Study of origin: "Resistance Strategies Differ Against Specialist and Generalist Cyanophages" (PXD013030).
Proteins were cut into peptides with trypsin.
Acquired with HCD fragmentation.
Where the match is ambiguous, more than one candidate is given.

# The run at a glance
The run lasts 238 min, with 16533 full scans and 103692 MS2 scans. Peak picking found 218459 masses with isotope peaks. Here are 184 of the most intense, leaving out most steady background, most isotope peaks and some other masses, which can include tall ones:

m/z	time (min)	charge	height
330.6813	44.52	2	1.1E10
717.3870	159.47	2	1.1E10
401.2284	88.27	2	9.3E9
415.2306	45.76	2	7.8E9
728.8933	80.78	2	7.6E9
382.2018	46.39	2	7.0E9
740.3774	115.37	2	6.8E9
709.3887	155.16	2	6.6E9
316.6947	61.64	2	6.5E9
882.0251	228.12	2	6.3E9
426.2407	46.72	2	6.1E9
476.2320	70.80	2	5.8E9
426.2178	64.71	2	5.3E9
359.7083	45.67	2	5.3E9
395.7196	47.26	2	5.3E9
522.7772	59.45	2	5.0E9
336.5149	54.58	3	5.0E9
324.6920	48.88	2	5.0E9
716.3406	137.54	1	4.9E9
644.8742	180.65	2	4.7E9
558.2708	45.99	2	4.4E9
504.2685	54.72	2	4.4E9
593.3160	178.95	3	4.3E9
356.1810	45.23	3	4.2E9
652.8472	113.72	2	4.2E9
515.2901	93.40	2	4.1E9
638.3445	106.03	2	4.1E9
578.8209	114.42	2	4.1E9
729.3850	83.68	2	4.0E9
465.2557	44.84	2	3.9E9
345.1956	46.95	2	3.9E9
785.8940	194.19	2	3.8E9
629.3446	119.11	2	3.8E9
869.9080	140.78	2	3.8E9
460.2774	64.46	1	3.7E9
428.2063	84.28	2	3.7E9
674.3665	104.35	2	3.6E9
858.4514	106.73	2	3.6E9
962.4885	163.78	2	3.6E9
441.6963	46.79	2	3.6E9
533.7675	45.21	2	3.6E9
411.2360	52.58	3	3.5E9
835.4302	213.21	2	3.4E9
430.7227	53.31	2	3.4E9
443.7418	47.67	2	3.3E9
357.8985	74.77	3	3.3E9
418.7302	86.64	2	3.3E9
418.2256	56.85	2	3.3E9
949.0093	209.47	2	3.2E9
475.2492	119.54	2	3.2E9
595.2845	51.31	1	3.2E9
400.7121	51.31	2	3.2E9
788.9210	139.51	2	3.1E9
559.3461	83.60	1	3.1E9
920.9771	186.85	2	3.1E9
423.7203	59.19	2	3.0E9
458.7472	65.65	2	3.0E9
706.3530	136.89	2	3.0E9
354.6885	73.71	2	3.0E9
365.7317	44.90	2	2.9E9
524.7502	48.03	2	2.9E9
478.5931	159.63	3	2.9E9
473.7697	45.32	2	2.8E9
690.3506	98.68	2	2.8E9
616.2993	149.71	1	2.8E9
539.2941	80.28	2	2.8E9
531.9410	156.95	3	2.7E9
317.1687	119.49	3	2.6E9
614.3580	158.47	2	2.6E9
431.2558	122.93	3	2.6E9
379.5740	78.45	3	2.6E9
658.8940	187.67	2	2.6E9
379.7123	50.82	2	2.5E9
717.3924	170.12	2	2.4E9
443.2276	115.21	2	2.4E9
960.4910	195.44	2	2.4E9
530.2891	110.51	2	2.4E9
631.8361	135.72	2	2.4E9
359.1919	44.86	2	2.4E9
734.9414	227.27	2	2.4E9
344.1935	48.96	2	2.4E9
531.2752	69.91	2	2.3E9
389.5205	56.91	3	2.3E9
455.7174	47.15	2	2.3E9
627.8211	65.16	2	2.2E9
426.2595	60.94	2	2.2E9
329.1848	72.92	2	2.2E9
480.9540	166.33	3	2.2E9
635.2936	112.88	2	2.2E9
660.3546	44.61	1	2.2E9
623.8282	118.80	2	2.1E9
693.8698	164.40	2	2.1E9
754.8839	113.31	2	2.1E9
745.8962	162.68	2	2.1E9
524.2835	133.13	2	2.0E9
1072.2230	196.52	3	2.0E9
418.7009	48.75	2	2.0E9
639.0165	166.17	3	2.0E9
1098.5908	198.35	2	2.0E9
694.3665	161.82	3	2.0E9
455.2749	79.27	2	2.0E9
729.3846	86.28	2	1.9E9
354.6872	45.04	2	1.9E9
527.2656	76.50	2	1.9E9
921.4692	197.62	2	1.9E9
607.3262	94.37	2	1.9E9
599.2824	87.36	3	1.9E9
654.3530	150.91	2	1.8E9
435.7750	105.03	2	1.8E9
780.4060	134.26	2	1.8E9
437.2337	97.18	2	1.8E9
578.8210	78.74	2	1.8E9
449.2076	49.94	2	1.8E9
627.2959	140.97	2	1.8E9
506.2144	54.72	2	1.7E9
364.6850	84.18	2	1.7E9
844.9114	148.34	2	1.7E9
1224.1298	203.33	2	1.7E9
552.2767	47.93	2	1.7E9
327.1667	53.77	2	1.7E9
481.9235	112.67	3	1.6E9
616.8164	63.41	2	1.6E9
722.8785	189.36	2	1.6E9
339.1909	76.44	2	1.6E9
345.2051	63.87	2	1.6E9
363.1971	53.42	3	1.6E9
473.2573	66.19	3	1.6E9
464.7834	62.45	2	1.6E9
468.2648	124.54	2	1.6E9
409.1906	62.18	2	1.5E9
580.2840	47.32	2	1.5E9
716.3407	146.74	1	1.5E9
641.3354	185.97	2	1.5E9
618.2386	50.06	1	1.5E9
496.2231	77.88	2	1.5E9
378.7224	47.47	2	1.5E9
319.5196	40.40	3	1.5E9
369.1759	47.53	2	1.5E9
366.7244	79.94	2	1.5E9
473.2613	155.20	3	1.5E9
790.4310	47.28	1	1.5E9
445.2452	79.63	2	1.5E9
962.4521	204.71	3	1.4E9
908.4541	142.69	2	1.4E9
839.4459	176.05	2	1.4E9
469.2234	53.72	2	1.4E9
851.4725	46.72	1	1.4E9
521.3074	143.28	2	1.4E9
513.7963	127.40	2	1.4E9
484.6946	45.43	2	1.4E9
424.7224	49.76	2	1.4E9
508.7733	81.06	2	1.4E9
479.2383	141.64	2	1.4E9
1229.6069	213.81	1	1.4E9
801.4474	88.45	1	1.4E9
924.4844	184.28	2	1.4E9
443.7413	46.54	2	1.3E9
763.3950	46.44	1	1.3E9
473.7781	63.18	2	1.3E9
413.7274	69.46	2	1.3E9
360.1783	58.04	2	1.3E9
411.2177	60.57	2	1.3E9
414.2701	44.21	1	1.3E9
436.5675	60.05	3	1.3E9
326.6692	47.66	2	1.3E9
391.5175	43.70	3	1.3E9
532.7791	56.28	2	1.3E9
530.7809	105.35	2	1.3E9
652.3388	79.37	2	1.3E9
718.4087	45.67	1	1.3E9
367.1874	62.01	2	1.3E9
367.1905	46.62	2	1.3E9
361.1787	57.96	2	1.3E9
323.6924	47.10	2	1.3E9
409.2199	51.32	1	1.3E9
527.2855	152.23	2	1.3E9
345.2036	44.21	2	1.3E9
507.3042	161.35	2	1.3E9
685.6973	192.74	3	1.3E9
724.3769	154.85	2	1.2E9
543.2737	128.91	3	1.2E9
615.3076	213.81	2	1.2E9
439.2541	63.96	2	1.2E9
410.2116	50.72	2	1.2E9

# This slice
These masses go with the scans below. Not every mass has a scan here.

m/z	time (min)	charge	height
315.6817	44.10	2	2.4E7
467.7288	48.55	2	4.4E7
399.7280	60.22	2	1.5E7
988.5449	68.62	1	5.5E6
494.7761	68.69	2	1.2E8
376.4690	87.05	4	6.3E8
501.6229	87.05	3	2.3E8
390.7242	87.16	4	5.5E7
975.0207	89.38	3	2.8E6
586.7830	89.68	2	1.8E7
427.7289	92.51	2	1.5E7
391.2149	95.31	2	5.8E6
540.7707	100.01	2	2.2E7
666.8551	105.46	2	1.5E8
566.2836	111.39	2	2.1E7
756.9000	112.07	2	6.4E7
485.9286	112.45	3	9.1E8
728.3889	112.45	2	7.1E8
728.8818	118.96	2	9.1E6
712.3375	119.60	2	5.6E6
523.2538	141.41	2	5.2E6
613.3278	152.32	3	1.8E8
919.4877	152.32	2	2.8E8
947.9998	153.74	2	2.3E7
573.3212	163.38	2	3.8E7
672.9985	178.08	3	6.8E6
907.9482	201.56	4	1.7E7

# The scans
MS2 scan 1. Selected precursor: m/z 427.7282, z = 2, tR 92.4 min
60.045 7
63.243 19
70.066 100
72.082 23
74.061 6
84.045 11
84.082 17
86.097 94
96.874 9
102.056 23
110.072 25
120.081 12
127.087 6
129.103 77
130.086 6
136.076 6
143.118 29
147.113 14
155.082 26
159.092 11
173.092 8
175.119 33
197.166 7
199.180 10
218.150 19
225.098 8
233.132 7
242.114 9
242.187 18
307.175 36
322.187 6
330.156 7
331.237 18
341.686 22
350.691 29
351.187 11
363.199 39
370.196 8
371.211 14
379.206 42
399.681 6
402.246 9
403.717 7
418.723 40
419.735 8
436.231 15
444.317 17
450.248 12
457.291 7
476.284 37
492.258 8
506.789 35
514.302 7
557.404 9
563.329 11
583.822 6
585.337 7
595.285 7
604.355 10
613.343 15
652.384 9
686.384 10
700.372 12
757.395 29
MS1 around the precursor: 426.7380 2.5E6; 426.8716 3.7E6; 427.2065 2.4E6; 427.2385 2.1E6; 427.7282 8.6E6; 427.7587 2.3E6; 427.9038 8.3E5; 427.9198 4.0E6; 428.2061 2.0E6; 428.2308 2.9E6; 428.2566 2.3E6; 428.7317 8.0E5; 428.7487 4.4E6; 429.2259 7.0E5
Potential peptides:
1) PGSHISTR, probability 0.99
Peaks accounted for:
m/z 60.045: imm(S)
m/z 70.066: imm(P)
m/z 74.061: imm(T)
m/z 86.097: imm(L/I)
m/z 110.072: imm(H)
m/z 127.087: a2
m/z 155.082: b2
m/z 175.119: y1
m/z 225.098: internal-SH
m/z 242.114: b3
m/z 307.175: y5^2
m/z 341.686: y6-H2O^2
m/z 350.691: y6^2
m/z 363.199: y3
m/z 370.196: y7-H2O^2
m/z 418.723: p-H2O^2
m/z 476.284: y4
m/z 492.258: b5
m/z 613.343: y5
m/z 700.372: y6
m/z 757.395: y7

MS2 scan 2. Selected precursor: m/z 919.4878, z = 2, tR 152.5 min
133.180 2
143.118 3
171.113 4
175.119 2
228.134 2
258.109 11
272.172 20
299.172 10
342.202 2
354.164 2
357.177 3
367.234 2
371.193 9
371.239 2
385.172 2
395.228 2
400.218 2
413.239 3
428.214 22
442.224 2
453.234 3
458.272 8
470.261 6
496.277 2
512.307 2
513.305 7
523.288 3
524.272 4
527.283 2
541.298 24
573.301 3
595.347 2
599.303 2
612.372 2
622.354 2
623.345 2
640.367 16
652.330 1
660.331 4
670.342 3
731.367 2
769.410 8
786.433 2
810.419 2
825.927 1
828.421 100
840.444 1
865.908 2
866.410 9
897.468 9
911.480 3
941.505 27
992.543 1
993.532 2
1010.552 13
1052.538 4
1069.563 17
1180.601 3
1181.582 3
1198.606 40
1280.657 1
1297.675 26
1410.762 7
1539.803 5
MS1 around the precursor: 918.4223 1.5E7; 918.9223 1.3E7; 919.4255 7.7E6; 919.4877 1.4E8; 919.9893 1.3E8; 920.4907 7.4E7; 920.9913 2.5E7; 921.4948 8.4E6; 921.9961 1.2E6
Potential peptides:
1) AVQELVEQLPASDSVPR, probability 0.99
Peaks accounted for:
m/z 143.118: a2
m/z 171.113: b2
m/z 175.119: y1
m/z 228.134: internal-VQ
m/z 258.109: internal-QE
m/z 272.172: y2
m/z 299.172: b3
m/z 342.202: internal-ELV
m/z 357.177: internal-VQE
m/z 371.193: internal-QEL
m/z 371.239: y3
m/z 400.218: a4
m/z 428.214: b4
m/z 458.272: y4
m/z 470.261: internal-VQEL
m/z 513.305: a5
m/z 523.288: b5-H2O
m/z 524.272: b5-NH3
m/z 541.298: b5
m/z 573.301: y5
m/z 612.372: a6
m/z 622.354: b6-H2O
m/z 623.345: b6-NH3
m/z 640.367: b6
m/z 660.331: y6
m/z 731.367: y7
m/z 769.410: b7
m/z 825.927: y15-NH3^2
m/z 828.421: y8
m/z 897.468: b8
m/z 941.505: y9
m/z 992.543: b9-H2O
m/z 993.532: b9-NH3
m/z 1010.552: b9
m/z 1052.538: y10-NH3
m/z 1069.563: y10
m/z 1180.601: y11-H2O
m/z 1181.582: y11-NH3
m/z 1198.606: y11
m/z 1280.657: y12-NH3
m/z 1297.675: y12
m/z 1410.762: y13
m/z 1539.803: y14

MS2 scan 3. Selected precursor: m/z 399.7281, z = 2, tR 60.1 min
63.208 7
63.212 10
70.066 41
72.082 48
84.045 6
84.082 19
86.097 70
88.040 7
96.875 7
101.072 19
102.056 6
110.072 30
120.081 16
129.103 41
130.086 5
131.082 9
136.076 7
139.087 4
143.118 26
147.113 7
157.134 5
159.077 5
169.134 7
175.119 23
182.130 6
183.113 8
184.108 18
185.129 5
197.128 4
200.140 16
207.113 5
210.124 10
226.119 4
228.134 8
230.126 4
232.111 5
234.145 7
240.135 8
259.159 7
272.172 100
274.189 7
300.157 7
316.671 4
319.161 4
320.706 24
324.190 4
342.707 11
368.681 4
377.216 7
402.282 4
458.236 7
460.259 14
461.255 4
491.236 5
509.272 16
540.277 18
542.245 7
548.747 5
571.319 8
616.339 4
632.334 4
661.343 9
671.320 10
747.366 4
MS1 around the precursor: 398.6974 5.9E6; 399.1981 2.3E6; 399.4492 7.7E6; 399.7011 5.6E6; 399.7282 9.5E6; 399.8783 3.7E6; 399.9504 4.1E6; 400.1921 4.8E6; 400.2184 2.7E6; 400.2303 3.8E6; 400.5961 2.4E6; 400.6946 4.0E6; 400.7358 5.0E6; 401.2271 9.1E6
Potential peptides:
1) QVIADPR, probability 0.90
Peaks accounted for:
m/z 70.066: imm(P)
m/z 72.082: imm(V)
m/z 84.045: imm(Q-NH3)
m/z 86.097: imm(L/I)
m/z 88.040: imm(D)
m/z 101.072: a1
m/z 157.134: internal-IA-CO
m/z 175.119: y1
m/z 185.129: internal-IA
m/z 200.140: a2
m/z 210.124: b2-H2O
m/z 228.134: b2
m/z 272.172: y2
m/z 300.157: internal-IAD
m/z 324.190: b3-NH3
m/z 458.236: y4
m/z 509.272: b5-H2O
m/z 571.319: y5

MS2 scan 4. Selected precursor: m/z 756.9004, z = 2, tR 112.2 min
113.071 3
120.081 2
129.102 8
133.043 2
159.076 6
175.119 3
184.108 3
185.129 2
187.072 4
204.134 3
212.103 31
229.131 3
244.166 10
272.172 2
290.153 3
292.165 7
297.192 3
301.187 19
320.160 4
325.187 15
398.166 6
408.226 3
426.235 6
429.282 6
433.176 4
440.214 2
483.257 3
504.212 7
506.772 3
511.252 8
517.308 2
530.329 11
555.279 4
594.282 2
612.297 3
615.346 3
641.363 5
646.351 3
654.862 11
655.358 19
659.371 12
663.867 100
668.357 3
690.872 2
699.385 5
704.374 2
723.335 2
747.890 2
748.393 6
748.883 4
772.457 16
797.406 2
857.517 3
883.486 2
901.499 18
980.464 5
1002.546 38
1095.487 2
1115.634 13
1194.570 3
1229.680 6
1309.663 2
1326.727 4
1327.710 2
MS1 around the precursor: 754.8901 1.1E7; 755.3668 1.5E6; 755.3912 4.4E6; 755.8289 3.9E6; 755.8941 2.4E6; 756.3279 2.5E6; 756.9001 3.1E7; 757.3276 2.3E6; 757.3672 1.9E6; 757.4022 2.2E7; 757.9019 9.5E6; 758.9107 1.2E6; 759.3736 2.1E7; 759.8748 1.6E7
Potential peptides: unassigned

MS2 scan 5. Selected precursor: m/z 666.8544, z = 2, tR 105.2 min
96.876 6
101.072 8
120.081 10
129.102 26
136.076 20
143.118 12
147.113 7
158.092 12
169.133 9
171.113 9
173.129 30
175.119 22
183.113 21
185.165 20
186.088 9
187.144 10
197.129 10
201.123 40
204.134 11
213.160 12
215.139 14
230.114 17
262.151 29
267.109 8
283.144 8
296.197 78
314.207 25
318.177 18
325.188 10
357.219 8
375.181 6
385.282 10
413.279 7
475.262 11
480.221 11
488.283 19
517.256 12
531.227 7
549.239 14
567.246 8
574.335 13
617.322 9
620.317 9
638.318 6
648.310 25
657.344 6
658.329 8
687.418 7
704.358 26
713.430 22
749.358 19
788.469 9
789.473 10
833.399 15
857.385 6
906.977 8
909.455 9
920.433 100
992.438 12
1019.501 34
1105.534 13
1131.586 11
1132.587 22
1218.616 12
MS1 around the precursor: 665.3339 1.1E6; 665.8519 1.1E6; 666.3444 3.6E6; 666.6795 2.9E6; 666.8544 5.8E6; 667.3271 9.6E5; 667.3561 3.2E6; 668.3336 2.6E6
Potential peptides: unidentified

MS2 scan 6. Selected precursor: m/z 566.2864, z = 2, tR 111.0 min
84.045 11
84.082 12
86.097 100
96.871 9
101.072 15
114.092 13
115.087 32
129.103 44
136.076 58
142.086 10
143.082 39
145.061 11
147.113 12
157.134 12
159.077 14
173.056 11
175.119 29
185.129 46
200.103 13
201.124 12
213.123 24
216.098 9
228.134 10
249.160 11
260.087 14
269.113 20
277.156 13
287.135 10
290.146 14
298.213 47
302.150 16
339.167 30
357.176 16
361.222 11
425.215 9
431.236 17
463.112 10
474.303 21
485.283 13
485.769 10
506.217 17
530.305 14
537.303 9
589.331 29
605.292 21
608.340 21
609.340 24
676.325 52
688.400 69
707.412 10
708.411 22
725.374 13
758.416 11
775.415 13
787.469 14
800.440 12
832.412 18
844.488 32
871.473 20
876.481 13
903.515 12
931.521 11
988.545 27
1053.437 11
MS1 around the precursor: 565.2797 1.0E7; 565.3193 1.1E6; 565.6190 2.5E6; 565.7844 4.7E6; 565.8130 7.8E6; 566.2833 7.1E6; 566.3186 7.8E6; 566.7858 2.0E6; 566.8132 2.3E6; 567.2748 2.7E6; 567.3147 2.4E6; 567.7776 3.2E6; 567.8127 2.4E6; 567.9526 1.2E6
Potential peptides:
1) (+42.01)-VASGVAVTDDR, probability 0.99
Peaks accounted for:
m/z 114.092: a1
m/z 142.086: b1
m/z 175.119: y1
m/z 185.129: a2
m/z 213.123: b2
m/z 216.098: internal-ASG
m/z 228.134: internal-GVA
m/z 290.146: y2
m/z 339.167: b4-H2O
m/z 357.176: b4
m/z 506.217: y4
m/z 605.292: y5
m/z 608.340: b7-H2O
m/z 676.325: y6
m/z 832.412: y8

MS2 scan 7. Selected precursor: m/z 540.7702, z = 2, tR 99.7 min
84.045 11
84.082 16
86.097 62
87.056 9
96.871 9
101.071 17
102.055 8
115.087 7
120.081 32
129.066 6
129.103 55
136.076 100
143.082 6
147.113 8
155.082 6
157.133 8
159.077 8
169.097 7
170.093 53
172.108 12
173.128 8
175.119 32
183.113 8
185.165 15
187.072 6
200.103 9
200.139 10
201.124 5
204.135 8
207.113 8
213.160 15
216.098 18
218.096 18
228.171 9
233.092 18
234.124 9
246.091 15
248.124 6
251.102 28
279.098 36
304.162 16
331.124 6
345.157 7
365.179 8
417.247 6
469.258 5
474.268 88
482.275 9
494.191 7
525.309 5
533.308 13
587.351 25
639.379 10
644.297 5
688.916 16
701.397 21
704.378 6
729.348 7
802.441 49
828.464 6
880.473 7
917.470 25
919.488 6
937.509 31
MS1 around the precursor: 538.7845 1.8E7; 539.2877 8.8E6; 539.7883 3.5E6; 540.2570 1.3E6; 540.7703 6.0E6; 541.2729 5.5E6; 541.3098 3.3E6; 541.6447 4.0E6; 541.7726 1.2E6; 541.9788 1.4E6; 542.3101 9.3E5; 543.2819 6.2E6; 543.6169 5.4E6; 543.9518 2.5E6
Potential peptides:
1) YDTNIGIER, probability 0.99
Peaks accounted for:
m/z 84.045: imm(E-H2O)
m/z 86.097: imm(L/I)
m/z 87.056: imm(N)
m/z 102.055: imm(E)
m/z 136.076: imm(Y)
m/z 175.119: y1
m/z 216.098: internal-TN
m/z 251.102: a2
m/z 279.098: b2
m/z 304.162: y2
m/z 331.124: internal-DTN
m/z 417.247: y3
m/z 474.268: y4
m/z 494.191: b4
m/z 587.351: y5
m/z 701.397: y6
m/z 802.441: y7
m/z 917.470: y8

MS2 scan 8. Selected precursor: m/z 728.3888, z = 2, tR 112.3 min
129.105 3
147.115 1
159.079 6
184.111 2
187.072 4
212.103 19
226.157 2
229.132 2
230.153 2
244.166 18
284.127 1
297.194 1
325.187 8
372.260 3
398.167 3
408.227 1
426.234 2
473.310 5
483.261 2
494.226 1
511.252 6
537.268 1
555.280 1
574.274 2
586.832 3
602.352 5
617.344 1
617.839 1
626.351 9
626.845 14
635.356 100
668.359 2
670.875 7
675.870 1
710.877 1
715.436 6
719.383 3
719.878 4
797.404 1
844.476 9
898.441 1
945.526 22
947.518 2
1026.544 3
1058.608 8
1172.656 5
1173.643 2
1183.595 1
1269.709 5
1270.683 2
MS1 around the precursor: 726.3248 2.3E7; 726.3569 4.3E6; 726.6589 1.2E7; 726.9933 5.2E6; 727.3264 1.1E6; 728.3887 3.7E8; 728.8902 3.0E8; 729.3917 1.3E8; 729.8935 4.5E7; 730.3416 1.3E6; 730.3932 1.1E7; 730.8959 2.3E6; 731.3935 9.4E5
Potential peptides:
1) DAPNLTELETKPK, probability 0.99
Peaks accounted for:
m/z 147.115: y1
m/z 159.079: a2
m/z 187.072: b2
m/z 212.103: internal-PN
m/z 226.157: y2-H2O
m/z 230.153: internal-TK
m/z 244.166: y2
m/z 284.127: b3
m/z 325.187: internal-PNL
m/z 372.260: y3
m/z 398.167: b4
m/z 426.234: internal-PNLT
m/z 473.310: y4
m/z 494.226: b5-NH3
m/z 511.252: b5
m/z 555.280: internal-PNLTE
m/z 586.832: y10^2
m/z 602.352: y5
m/z 626.351: y11-H2O^2
m/z 626.845: y11-NH3^2
m/z 635.356: y11^2
m/z 668.359: internal-PNLTEL
m/z 670.875: y12^2
m/z 715.436: y6
m/z 719.383: p-H2O^2
m/z 719.878: p-NH3^2
m/z 844.476: y7
m/z 945.526: y8
m/z 1058.608: y9
m/z 1172.656: y10
m/z 1269.709: y11

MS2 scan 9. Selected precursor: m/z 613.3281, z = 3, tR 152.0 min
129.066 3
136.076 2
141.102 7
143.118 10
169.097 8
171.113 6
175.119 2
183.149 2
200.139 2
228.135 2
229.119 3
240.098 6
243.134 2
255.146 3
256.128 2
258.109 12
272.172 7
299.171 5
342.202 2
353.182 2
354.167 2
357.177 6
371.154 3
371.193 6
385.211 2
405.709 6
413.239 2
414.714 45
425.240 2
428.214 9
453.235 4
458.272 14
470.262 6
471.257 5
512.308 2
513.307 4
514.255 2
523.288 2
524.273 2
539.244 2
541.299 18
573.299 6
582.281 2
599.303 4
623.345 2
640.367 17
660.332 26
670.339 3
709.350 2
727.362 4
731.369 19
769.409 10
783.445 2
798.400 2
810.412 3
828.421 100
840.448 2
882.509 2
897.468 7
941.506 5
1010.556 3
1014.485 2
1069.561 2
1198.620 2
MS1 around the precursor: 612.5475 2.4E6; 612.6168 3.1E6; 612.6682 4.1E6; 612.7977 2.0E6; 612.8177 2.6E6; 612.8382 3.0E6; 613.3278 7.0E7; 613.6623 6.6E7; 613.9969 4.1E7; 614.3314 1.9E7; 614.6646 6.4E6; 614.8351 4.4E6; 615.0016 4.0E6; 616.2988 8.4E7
Same neutral mass as scan 2, in a different charge state and at about the same time. Shared peaks include that scan's y2, y4, y5, y6, y7, y8, y9 and y10.
Potential peptides:
1) AVQELVEQLPASDSVPR, probability 0.99
Peaks accounted for:
m/z 141.102: internal-PA-CO
m/z 143.118: a2
m/z 169.097: internal-PA
m/z 171.113: b2
m/z 175.119: y1
m/z 200.139: internal-VQ-CO
m/z 228.135: internal-VQ
m/z 229.119: internal-VE
m/z 240.098: internal-QE-H2O
m/z 243.134: internal-EL
m/z 255.146: y2-NH3
m/z 256.128: internal-PAS
m/z 258.109: internal-QE
m/z 272.172: y2
m/z 299.171: b3
m/z 342.202: internal-ELV
m/z 353.182: internal-QEL-H2O
m/z 357.177: internal-VQE
m/z 371.154: internal-PASD
m/z 371.193: internal-QEL
m/z 405.709: y8-H2O^2
m/z 414.714: y8^2
m/z 428.214: b4
m/z 458.272: y4
m/z 470.262: internal-VQEL
m/z 471.257: y9^2
m/z 513.307: a5
m/z 523.288: b5-H2O
m/z 524.273: b5-NH3
m/z 541.299: b5
m/z 573.299: y5
m/z 623.345: b6-NH3
m/z 640.367: b6
m/z 660.332: y6
m/z 731.369: y7
m/z 769.409: b7
m/z 810.412: y8-H2O
m/z 828.421: y8
m/z 897.468: b8
m/z 941.506: y9
m/z 1010.556: b9
m/z 1069.561: y10

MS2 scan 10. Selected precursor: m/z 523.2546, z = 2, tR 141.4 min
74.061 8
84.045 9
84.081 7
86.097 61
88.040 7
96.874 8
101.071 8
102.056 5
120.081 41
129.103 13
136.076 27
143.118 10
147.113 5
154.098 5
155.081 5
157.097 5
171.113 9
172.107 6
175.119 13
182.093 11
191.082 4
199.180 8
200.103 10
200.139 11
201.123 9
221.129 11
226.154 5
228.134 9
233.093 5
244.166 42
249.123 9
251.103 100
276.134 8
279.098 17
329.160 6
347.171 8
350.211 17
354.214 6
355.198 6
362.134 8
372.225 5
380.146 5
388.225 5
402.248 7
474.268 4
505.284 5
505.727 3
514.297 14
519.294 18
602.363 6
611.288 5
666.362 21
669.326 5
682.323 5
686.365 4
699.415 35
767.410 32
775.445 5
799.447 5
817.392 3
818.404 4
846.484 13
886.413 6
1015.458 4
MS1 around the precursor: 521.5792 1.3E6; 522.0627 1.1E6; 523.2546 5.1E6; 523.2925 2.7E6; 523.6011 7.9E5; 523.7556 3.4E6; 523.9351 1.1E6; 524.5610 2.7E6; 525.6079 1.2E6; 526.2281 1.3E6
Potential peptides:
1) DYTFFQPK, probability 0.99
Peaks accounted for:
m/z 74.061: imm(T)
m/z 84.045: imm(Q-NH3)
m/z 84.081: imm(K-NH3)
m/z 88.040: a1
m/z 101.071: imm(Q)
m/z 120.081: imm(F)
m/z 129.103: y1-H2O
m/z 136.076: imm(Y)
m/z 147.113: y1
m/z 221.129: internal-TF-CO
m/z 226.154: y2-H2O
m/z 244.166: y2
m/z 249.123: internal-TF
m/z 251.103: a2
m/z 276.134: internal-FQ
m/z 279.098: b2
m/z 354.214: y3-H2O
m/z 355.198: y3-NH3
m/z 362.134: b3-H2O
m/z 372.225: y3
m/z 380.146: b3
m/z 519.294: y4
m/z 666.362: y5
m/z 767.410: y6
Further peaks fit a co-eluting peptide: VGGLNLEGFASPHDR, 3+, precursor 523.60. Ions: b2 157.097, y1 175.119, y5 611.288, y6 682.323, y8 886.413, y9 1015.458

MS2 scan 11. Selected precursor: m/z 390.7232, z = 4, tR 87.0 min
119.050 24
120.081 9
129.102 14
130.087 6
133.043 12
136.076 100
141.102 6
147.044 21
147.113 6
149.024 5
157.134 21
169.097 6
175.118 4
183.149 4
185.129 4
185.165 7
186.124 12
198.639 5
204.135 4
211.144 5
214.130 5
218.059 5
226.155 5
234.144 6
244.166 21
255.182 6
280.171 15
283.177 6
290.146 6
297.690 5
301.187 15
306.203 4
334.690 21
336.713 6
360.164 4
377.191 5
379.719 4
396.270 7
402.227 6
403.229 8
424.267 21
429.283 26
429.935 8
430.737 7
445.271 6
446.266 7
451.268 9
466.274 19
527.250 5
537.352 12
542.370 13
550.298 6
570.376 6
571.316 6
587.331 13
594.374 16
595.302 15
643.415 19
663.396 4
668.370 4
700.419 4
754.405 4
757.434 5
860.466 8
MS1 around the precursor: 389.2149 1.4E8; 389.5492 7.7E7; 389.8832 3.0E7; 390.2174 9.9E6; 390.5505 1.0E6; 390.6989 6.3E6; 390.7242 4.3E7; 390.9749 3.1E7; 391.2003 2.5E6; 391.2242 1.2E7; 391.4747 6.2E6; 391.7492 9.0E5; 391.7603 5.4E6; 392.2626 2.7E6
Potential peptides:
1) YGRPLLGC(+57.02)TIK(+57.02)PK, probability 0.70
Peaks accounted for:
m/z 129.102: y1-H2O
m/z 130.087: y1-NH3
m/z 133.043: imm(C(cam))
m/z 136.076: imm(Y)
m/z 147.113: y1
m/z 226.155: y2-H2O
m/z 244.166: y2
m/z 360.164: b3-NH3
m/z 377.191: b3
m/z 402.227: y6^2
m/z 424.267: internal-GRPL
m/z 429.283: y3
m/z 430.737: y7^2
m/z 466.274: y12^3
m/z 542.370: y4
m/z 587.331: b5
m/z 643.415: y5
m/z 700.419: b6
m/z 757.434: b7
m/z 860.466: y7

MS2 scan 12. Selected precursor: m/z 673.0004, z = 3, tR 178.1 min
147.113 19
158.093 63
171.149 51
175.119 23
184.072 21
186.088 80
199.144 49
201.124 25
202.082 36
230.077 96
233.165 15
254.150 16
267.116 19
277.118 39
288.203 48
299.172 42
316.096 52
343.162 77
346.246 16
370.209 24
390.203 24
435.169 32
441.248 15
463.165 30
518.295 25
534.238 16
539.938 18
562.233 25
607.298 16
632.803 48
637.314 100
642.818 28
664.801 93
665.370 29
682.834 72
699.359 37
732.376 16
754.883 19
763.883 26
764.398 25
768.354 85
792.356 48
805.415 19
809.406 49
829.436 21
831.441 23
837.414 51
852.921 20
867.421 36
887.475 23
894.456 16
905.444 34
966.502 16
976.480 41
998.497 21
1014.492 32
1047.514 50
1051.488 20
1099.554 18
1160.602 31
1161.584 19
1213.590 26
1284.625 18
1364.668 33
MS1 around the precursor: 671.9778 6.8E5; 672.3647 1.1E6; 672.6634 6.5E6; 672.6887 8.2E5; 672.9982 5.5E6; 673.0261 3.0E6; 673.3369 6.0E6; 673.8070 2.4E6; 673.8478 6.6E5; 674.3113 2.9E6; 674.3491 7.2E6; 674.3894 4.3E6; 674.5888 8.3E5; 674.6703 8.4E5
Potential peptides:
1) NDLFELANTSM(+15.99)VFGDAKK with an M+1 precursor, probability 0.99
Peaks accounted for:
m/z 147.113: y1
m/z 202.082: a2
m/z 230.077: b2
m/z 299.172: internal-LAN
m/z 343.162: b3
m/z 346.246: y3
m/z 390.203: internal-LFE
m/z 518.295: y5
m/z 607.298: y11^2
m/z 642.818: y12^2
m/z 699.359: y13^2
m/z 754.883: y14-H2O^2
m/z 763.883: y14^2
m/z 805.415: y15-CH4SO^2
m/z 837.414: y15^2
m/z 998.497: y9
m/z 1099.554: y10
m/z 1213.590: y11
m/z 1284.625: y12

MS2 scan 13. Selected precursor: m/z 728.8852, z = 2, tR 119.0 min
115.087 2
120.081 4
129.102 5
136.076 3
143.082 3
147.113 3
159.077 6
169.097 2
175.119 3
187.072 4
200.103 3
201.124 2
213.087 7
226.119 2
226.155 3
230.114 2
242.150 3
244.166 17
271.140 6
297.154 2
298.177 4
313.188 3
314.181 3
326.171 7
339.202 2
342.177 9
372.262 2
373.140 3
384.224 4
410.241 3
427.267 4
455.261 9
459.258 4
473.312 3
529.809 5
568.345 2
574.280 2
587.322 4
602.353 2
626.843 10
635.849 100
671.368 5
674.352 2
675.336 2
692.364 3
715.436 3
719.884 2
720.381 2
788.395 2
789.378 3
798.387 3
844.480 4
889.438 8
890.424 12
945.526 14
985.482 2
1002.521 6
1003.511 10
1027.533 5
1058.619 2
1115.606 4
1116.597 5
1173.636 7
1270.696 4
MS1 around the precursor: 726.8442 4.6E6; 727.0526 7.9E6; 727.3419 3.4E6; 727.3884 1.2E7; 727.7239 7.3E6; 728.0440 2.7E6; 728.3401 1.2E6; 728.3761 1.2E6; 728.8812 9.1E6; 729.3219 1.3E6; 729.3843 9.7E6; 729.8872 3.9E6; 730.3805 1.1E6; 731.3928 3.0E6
Relative to scan 8, the neutral mass is about 0.99 Da heavier. The peaks in common include that scan's y2, y3, y4, y5, y6, y7, y8 and y9. Shifted by that mass, divided by the ion's charge: that scan's y10 to 1173.636, y10^2 to 587.322, y11 to 1270.696, y11^2 to 635.849, y12^2 to 671.368.
Potential peptides:
1) DAPN(+0.98)LTELETKPK, probability 0.99
Peaks accounted for:
m/z 129.102: y1-H2O
m/z 147.113: y1
m/z 159.077: a2
m/z 169.097: internal-AP
m/z 187.072: b2
m/z 213.087: internal-PN(+0.98)
m/z 226.155: y2-H2O
m/z 244.166: y2
m/z 326.171: internal-PN(+0.98)L
m/z 372.262: y3
m/z 473.312: y4
m/z 529.809: y9^2
m/z 587.322: y10^2
m/z 602.353: y5
m/z 626.843: y11-H2O^2
m/z 635.849: y11^2
m/z 671.368: y12^2
m/z 715.436: y6
m/z 844.480: y7
m/z 945.526: y8
m/z 1058.619: y9
m/z 1173.636: y10
m/z 1270.696: y11

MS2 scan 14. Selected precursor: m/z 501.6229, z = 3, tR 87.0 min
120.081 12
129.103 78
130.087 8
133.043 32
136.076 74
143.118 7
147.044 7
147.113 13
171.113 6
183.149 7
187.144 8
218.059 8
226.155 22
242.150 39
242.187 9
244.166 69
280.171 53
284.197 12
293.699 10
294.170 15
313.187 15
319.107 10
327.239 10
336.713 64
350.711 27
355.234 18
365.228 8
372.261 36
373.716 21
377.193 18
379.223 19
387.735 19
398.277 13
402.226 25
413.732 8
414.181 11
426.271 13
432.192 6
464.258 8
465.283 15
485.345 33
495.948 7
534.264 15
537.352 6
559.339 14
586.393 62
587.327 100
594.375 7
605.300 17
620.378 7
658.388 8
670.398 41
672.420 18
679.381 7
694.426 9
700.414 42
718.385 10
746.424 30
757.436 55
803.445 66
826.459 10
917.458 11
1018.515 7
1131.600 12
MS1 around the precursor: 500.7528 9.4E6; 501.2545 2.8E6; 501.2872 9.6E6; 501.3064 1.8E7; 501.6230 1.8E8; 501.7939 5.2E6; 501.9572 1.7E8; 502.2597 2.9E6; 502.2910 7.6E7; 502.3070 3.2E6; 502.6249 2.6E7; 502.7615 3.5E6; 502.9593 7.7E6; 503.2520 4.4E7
Potential peptides:
1) YGRPLLGC(+57.02)TIKPK, probability 0.99
Peaks accounted for:
m/z 129.103: y1-H2O
m/z 130.087: y1-NH3
m/z 133.043: imm(C(cam))
m/z 136.076: imm(Y)
m/z 143.118: internal-LG-CO
m/z 147.113: y1
m/z 171.113: internal-LG
m/z 218.059: internal-GC(+57.02)
m/z 226.155: y2-H2O
m/z 242.187: internal-IK
m/z 244.166: y2
m/z 284.197: internal-LLG
m/z 293.699: y5^2
m/z 294.170: b5^2
m/z 319.107: internal-GC(+57.02)T
m/z 350.711: b6^2
m/z 355.234: y3-NH3
m/z 372.261: y3
m/z 373.716: y6^2
m/z 377.193: b3
m/z 379.223: b7^2
m/z 402.226: y7^2
m/z 432.192: internal-LGC(+57.02)T
m/z 485.345: y4
m/z 495.948: p-NH3^3
m/z 559.339: a5
m/z 586.393: y5
m/z 587.327: b5
m/z 670.398: y12^2
m/z 672.420: a6
m/z 700.414: b6
m/z 746.424: y6
m/z 757.436: b7
m/z 803.445: y7
m/z 1018.515: b9
m/z 1131.600: b10

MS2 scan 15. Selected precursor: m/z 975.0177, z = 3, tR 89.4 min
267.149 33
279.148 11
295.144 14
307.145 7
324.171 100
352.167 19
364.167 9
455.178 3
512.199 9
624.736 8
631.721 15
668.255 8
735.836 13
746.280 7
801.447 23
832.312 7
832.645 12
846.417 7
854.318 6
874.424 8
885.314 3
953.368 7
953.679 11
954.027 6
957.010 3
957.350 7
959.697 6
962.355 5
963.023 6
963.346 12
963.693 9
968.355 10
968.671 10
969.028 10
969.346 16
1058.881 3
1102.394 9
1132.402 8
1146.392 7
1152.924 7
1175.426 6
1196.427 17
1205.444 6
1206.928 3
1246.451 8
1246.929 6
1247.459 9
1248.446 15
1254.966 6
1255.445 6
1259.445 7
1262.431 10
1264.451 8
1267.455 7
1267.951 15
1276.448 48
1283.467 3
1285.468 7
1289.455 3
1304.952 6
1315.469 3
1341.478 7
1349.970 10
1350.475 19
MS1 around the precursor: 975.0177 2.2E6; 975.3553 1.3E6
Potential peptides: no confident match

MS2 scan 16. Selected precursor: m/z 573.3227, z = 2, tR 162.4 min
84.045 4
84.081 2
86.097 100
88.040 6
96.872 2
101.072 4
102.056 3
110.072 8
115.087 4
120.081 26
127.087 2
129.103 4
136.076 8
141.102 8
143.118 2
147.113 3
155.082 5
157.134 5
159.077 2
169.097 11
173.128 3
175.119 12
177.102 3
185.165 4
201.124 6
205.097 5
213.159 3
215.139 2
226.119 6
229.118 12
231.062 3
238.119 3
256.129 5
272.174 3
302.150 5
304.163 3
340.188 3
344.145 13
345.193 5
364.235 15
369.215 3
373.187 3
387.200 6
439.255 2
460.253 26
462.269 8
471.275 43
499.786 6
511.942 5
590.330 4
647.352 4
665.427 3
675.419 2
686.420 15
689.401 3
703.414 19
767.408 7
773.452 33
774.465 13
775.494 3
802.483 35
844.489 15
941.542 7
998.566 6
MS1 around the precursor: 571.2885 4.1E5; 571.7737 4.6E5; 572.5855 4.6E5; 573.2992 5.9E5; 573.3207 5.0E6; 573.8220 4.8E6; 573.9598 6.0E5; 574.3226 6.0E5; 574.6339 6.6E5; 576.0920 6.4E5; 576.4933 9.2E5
Potential peptides:
1) FGPASLLGVER, probability 0.99
Peaks accounted for:
m/z 84.045: imm(E-H2O)
m/z 86.097: imm(L/I)
m/z 102.056: imm(E)
m/z 120.081: imm(F)
m/z 127.087: internal-GP-CO
m/z 141.102: internal-PA-CO
m/z 155.082: internal-GP
m/z 159.077: internal-AS
m/z 169.097: internal-PA
m/z 173.128: internal-SL-CO
m/z 175.119: y1
m/z 177.102: a2
m/z 201.124: internal-SL
m/z 205.097: b2
m/z 226.119: internal-GPA
m/z 229.118: internal-VE
m/z 238.119: internal-PAS-H2O
m/z 256.129: internal-PAS
m/z 302.150: b3
m/z 304.163: y2
m/z 345.193: a4
m/z 369.215: internal-PASL
m/z 373.187: b4
m/z 460.253: y4
m/z 462.269: y9-H2O^2
m/z 471.275: y9^2
m/z 499.786: y10^2
m/z 686.420: y6
m/z 773.452: y7
m/z 844.489: y8
m/z 941.542: y9
m/z 998.566: y10

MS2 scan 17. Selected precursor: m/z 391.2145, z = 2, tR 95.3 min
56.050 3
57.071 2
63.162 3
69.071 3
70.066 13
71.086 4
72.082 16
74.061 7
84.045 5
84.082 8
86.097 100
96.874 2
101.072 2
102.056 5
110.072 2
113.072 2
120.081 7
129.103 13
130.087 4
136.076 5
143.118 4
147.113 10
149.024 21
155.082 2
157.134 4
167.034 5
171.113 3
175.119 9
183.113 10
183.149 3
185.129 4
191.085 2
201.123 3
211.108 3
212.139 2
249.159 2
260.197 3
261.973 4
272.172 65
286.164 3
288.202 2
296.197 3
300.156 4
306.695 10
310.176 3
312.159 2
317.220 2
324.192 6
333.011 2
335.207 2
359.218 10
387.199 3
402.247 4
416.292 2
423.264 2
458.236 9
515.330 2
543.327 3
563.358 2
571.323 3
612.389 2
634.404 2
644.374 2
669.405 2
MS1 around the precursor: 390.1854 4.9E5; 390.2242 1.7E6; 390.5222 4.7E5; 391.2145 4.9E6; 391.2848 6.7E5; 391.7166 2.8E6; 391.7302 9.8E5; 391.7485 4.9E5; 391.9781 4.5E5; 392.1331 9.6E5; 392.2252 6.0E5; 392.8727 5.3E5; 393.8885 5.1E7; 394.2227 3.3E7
Relative to scan 3, the neutral mass is about 17.03 Da lighter. Shared peaks include scan 3's y1, y2, y4 and y5. Moved by the same mass: scan 3's b2 to 211.108.
Potential peptides:
1) (-17.03)-QVIADPR, probability 0.98
Peaks accounted for:
m/z 70.066: imm(P)
m/z 72.082: imm(V)
m/z 84.045: a1
m/z 86.097: imm(L/I)
m/z 101.072: imm(Q)
m/z 157.134: internal-IA-CO
m/z 175.119: y1
m/z 183.113: a2
m/z 185.129: internal-IA
m/z 211.108: b2
m/z 272.172: y2
m/z 286.164: y5^2
m/z 296.197: a3
m/z 300.156: internal-IAD
m/z 324.192: b3
m/z 387.199: y3
m/z 458.236: y4
m/z 571.323: y5

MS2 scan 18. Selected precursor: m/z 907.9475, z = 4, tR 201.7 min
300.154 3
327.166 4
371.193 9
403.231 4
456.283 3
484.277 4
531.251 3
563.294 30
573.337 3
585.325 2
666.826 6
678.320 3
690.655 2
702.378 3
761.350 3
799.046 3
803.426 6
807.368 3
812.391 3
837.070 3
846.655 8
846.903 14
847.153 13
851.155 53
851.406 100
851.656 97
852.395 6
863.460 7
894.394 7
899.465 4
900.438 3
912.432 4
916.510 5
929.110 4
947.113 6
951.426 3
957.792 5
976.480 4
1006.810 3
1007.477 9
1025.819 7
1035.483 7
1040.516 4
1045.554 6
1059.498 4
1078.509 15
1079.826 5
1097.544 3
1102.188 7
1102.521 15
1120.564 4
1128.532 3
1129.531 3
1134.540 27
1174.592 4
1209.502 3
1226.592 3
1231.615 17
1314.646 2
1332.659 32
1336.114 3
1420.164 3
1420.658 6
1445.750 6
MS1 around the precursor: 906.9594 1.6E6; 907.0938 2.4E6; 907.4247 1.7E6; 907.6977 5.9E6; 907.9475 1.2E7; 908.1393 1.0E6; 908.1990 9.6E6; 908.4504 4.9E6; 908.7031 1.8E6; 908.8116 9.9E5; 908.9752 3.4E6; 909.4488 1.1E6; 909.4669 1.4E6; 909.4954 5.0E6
Potential peptides:
1) LIPAGTGFSGFEEELQKEAGPHPDILSEDPAGYR with an M+1 precursor, probability 0.90
2) LIPAGTGFSGFEEELQ(+0.98)KEAGPHPDILSEDPAGYR, probability 0.10
Peaks accounted for, assuming the first:
m/z 327.166: internal-PAGT
m/z 371.193: internal-ELQ
m/z 563.294: y5
m/z 666.826: y12^2
m/z 678.320: y6
m/z 807.368: y7
m/z 812.391: y15^2
m/z 851.155: y32^4
m/z 851.406: y32^4 13C
m/z 851.656: y32^4 13C2
m/z 894.394: y8
m/z 912.432: y17^2
m/z 957.792: y26^3
m/z 976.480: y18^2
m/z 1006.810: y27^3
m/z 1007.477: y9
m/z 1025.819: y28^3
m/z 1040.516: y19^2
m/z 1059.498: y29^3
m/z 1097.544: b32^3
m/z 1102.188: y31^3
m/z 1102.521: y31^3 13C
m/z 1120.564: y10
m/z 1134.540: y32^3
m/z 1314.646: y12-H2O
m/z 1332.659: y12

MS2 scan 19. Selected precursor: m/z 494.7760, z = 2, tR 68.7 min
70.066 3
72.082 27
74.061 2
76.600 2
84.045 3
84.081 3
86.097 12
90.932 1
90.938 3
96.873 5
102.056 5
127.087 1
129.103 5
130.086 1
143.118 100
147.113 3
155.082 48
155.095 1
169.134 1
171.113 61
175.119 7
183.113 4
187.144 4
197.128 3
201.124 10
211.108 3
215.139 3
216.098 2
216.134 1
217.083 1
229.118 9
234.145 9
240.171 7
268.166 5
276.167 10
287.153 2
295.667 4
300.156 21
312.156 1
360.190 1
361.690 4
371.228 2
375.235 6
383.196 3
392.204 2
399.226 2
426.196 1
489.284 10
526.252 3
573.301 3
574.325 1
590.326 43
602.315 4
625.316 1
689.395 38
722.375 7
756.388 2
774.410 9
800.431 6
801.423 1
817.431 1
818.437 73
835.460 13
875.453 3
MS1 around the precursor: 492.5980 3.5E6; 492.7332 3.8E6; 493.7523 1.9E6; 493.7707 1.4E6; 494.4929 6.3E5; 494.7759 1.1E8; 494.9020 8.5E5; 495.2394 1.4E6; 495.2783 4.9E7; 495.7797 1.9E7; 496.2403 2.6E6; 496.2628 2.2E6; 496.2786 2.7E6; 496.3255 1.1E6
Potential peptides:
1) AVEVTNVTR, probability 0.99
Peaks accounted for:
m/z 72.082: imm(V)
m/z 74.061: imm(T)
m/z 84.045: imm(E-H2O)
m/z 102.056: imm(E)
m/z 143.118: a2
m/z 171.113: b2
m/z 175.119: y1
m/z 183.113: internal-VT-H2O
m/z 201.124: internal-VT
m/z 211.108: internal-VE-H2O
m/z 216.098: internal-TN
m/z 229.118: internal-VE
m/z 276.167: y2
m/z 287.153: y5-NH3^2
m/z 295.667: y5^2
m/z 300.156: b3
m/z 371.228: a4
m/z 375.235: y3
m/z 399.226: b4
m/z 573.301: y5-NH3
m/z 590.326: y5
m/z 689.395: y6
m/z 800.431: y7-H2O
m/z 818.437: y7

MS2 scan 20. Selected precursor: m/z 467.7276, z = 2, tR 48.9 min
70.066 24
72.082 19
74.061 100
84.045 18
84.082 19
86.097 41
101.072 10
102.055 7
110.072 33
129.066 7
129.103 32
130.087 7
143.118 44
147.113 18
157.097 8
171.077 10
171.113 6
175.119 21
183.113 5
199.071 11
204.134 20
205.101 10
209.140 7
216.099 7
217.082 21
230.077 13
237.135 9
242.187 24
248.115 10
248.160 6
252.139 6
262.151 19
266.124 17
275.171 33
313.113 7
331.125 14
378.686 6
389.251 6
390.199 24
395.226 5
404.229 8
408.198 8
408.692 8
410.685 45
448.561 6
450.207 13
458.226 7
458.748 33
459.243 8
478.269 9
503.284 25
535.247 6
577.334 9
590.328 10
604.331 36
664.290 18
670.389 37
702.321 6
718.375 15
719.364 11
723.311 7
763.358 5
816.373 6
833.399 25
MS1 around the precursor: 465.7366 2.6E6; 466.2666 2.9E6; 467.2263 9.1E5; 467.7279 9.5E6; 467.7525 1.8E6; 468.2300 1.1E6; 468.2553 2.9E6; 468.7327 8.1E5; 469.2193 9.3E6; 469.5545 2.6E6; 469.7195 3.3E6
Potential peptides:
1) TN(+0.98)NTLDAGK, probability 0.85
2) TNN(+0.98)TLDAGK, probability 0.15
Peaks accounted for, assuming the first:
m/z 74.061: a1
m/z 84.082: imm(K-NH3)
m/z 86.097: imm(L/I)
m/z 129.103: y1-H2O
m/z 130.087: y1-NH3
m/z 147.113: y1
m/z 199.071: b2-H2O
m/z 204.134: y2
m/z 217.082: b2
m/z 275.171: y3
m/z 313.113: b3-H2O
m/z 331.125: b3
m/z 390.199: y4
m/z 408.198: y8-H2O^2
m/z 408.692: y8-NH3^2
m/z 503.284: y5
m/z 604.331: y6
m/z 718.375: y7
m/z 816.373: y8-NH3
m/z 833.399: y8

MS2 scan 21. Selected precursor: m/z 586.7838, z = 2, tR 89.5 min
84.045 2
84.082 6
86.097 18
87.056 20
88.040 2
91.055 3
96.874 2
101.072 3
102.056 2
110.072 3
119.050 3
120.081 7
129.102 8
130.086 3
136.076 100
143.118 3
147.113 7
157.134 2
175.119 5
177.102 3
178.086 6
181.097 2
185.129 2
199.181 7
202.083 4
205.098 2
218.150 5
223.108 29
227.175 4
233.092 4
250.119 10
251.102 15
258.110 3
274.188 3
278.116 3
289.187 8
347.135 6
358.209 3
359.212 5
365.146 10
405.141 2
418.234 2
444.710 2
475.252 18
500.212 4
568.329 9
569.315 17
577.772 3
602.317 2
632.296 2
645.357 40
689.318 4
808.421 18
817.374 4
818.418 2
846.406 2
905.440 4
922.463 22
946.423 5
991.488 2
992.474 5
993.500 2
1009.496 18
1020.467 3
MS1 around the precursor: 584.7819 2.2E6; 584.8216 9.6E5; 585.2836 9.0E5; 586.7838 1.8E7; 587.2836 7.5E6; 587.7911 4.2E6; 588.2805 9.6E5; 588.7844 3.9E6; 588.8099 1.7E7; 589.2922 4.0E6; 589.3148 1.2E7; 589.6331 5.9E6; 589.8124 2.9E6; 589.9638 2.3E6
Potential peptides:
1) YSNYGLGEAAK, probability 0.99
Peaks accounted for:
m/z 84.045: imm(E-H2O)
m/z 84.082: imm(K-NH3)
m/z 86.097: imm(L/I)
m/z 87.056: imm(N)
m/z 102.056: imm(E)
m/z 129.102: y1-H2O
m/z 130.086: y1-NH3
m/z 136.076: imm(Y)
m/z 147.113: y1
m/z 202.083: internal-SN
m/z 218.150: y2
m/z 223.108: a2
m/z 233.092: b2-H2O
m/z 250.119: internal-NY-CO
m/z 251.102: b2
m/z 258.110: internal-GEA
m/z 278.116: internal-NY
m/z 289.187: y3
m/z 347.135: b3-H2O
m/z 365.146: b3
m/z 418.234: y4
m/z 475.252: y5
m/z 577.772: p-H2O^2
m/z 645.357: y7
m/z 808.421: y8
m/z 905.440: y9-NH3
m/z 922.463: y9
m/z 991.488: y10-H2O
m/z 992.474: y10-NH3
m/z 1009.496: y10

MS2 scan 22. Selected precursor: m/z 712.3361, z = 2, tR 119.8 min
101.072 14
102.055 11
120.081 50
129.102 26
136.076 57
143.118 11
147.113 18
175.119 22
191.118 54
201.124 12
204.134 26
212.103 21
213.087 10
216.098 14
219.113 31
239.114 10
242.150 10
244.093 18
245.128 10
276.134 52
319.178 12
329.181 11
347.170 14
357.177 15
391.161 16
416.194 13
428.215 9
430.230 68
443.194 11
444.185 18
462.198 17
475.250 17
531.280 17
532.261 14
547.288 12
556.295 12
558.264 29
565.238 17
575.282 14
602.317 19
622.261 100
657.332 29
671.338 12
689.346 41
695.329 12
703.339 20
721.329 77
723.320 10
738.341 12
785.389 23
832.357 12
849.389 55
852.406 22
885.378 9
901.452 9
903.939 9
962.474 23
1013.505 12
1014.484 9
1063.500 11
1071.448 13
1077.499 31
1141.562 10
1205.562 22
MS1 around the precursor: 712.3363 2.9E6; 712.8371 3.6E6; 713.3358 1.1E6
Potential peptides:
1) AFGADLQVGGEM(+15.99)GR, probability 0.99
Peaks accounted for:
m/z 101.072: imm(Q)
m/z 102.055: imm(E)
m/z 120.081: imm(F)
m/z 175.119: y1
m/z 191.118: a2
m/z 219.113: b2
m/z 242.150: internal-LQ
m/z 244.093: internal-GAD
m/z 276.134: b3
m/z 319.178: a4
m/z 347.170: b4
m/z 357.177: internal-DLQ
m/z 391.161: internal-FGAD
m/z 416.194: y8-H2O^2
m/z 428.215: internal-ADLQ
m/z 444.185: b5-H2O
m/z 462.198: b5
m/z 547.288: a6
m/z 558.264: y6-CH4SO
m/z 565.238: y5
m/z 575.282: b6
m/z 622.261: y6
m/z 657.332: y7-CH4SO
m/z 703.339: b7
m/z 721.329: y7
m/z 785.389: b8-NH3
m/z 832.357: y8-NH3
m/z 849.389: y8
m/z 962.474: y9
m/z 1013.505: y10-CH4SO
m/z 1077.499: y10
m/z 1141.562: y12-CH4SO
m/z 1205.562: y12
Further peaks fit a co-eluting peptide: FPYTTQM(+15.99)EGPNYSATPEGK, 3+, precursor 711.98. Ions: y1 147.113, y2 204.134, b2 245.128, y4 430.230, y5 531.280, y6 602.317, y7 689.346, b6 738.341, y8 852.406, b7 885.378, y10 1063.500, b9 1071.448

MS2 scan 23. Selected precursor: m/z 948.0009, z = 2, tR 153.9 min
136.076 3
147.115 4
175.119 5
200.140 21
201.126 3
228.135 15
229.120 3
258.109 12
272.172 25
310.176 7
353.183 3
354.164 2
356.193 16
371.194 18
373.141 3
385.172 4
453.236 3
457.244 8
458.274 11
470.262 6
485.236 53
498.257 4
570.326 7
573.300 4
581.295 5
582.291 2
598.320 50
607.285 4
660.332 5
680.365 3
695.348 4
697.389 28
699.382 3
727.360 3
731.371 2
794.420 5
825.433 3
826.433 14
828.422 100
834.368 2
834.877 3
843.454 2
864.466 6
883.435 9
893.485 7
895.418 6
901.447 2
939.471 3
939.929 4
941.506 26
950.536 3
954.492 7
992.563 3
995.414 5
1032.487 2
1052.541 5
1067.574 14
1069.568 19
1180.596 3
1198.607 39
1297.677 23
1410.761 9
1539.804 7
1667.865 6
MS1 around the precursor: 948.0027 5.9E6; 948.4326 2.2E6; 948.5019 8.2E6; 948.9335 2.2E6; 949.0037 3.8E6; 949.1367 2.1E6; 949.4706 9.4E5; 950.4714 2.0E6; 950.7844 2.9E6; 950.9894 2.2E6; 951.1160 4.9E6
Compared with scan 9, this peptide measures about 57.02 Da heavier. Shared peaks include scan 9's y2, y4, y5, y6, y7, y8, y9 and y10. Shifted by that mass: that scan's b2 to 228.135, b3 to 356.193, b4 to 485.236, b5 to 598.320, b6 to 697.389.
Potential peptides:
1) (+57.02)-AVQELVEQLPASDSVPR, probability 0.75
Peaks accounted for:
m/z 175.119: y1
m/z 200.140: a2
m/z 201.126: internal-VE-CO
m/z 228.135: b2
m/z 229.120: internal-VE
m/z 258.109: internal-QE
m/z 272.172: y2
m/z 353.183: internal-QEL-H2O
m/z 356.193: b3
m/z 371.194: internal-QEL
m/z 457.244: a4
m/z 458.274: y4
m/z 470.262: internal-VQEL
m/z 485.236: b4
m/z 570.326: a5
m/z 573.300: y5
m/z 581.295: b5-NH3
m/z 598.320: b5
m/z 660.332: y6
m/z 680.365: b6-NH3
m/z 697.389: b6
m/z 731.371: y7
m/z 825.433: y15-H2O^2
m/z 826.433: b7
m/z 828.422: y8
m/z 941.506: y9
m/z 954.492: b8
m/z 1052.541: y10-NH3
m/z 1067.574: b9
m/z 1069.568: y10
m/z 1180.596: y11-H2O
m/z 1198.607: y11
m/z 1297.677: y12
m/z 1410.761: y13
m/z 1539.804: y14
m/z 1667.865: y15

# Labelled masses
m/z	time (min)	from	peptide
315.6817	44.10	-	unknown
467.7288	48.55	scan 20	TN(+0.98)NTLDAGK (site uncertain)
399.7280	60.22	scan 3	QVIADPR
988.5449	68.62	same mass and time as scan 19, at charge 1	AVEVTNVTR
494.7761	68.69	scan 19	AVEVTNVTR
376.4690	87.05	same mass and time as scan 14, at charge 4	YGRPLLGC(+57.02)TIKPK
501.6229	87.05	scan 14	YGRPLLGC(+57.02)TIKPK
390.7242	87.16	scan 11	YGRPLLGC(+57.02)TIK(+57.02)PK (uncertain)
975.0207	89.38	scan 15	unknown
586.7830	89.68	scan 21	YSNYGLGEAAK
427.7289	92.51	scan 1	PGSHISTR
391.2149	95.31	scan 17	(-17.03)-QVIADPR
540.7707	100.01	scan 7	YDTNIGIER
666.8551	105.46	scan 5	unknown
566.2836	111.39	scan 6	(+42.01)-VASGVAVTDDR
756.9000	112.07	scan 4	unknown
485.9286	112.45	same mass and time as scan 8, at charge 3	DAPNLTELETKPK
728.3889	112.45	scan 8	DAPNLTELETKPK
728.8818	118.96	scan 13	DAPN(+0.98)LTELETKPK
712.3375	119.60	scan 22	AFGADLQVGGEM(+15.99)GR
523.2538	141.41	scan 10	DYTFFQPK
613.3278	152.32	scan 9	AVQELVEQLPASDSVPR
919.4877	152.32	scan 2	AVQELVEQLPASDSVPR
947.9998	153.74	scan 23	(+57.02)-AVQELVEQLPASDSVPR (uncertain)
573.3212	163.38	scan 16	FGPASLLGVER
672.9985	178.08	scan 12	NDLFELANTSM(+15.99)VFGDAKK with an M+1 precursor
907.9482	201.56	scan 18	LIPAGTGFSGFEEELQKEAGPHPDILSEDPAGYR with an M+1 precursor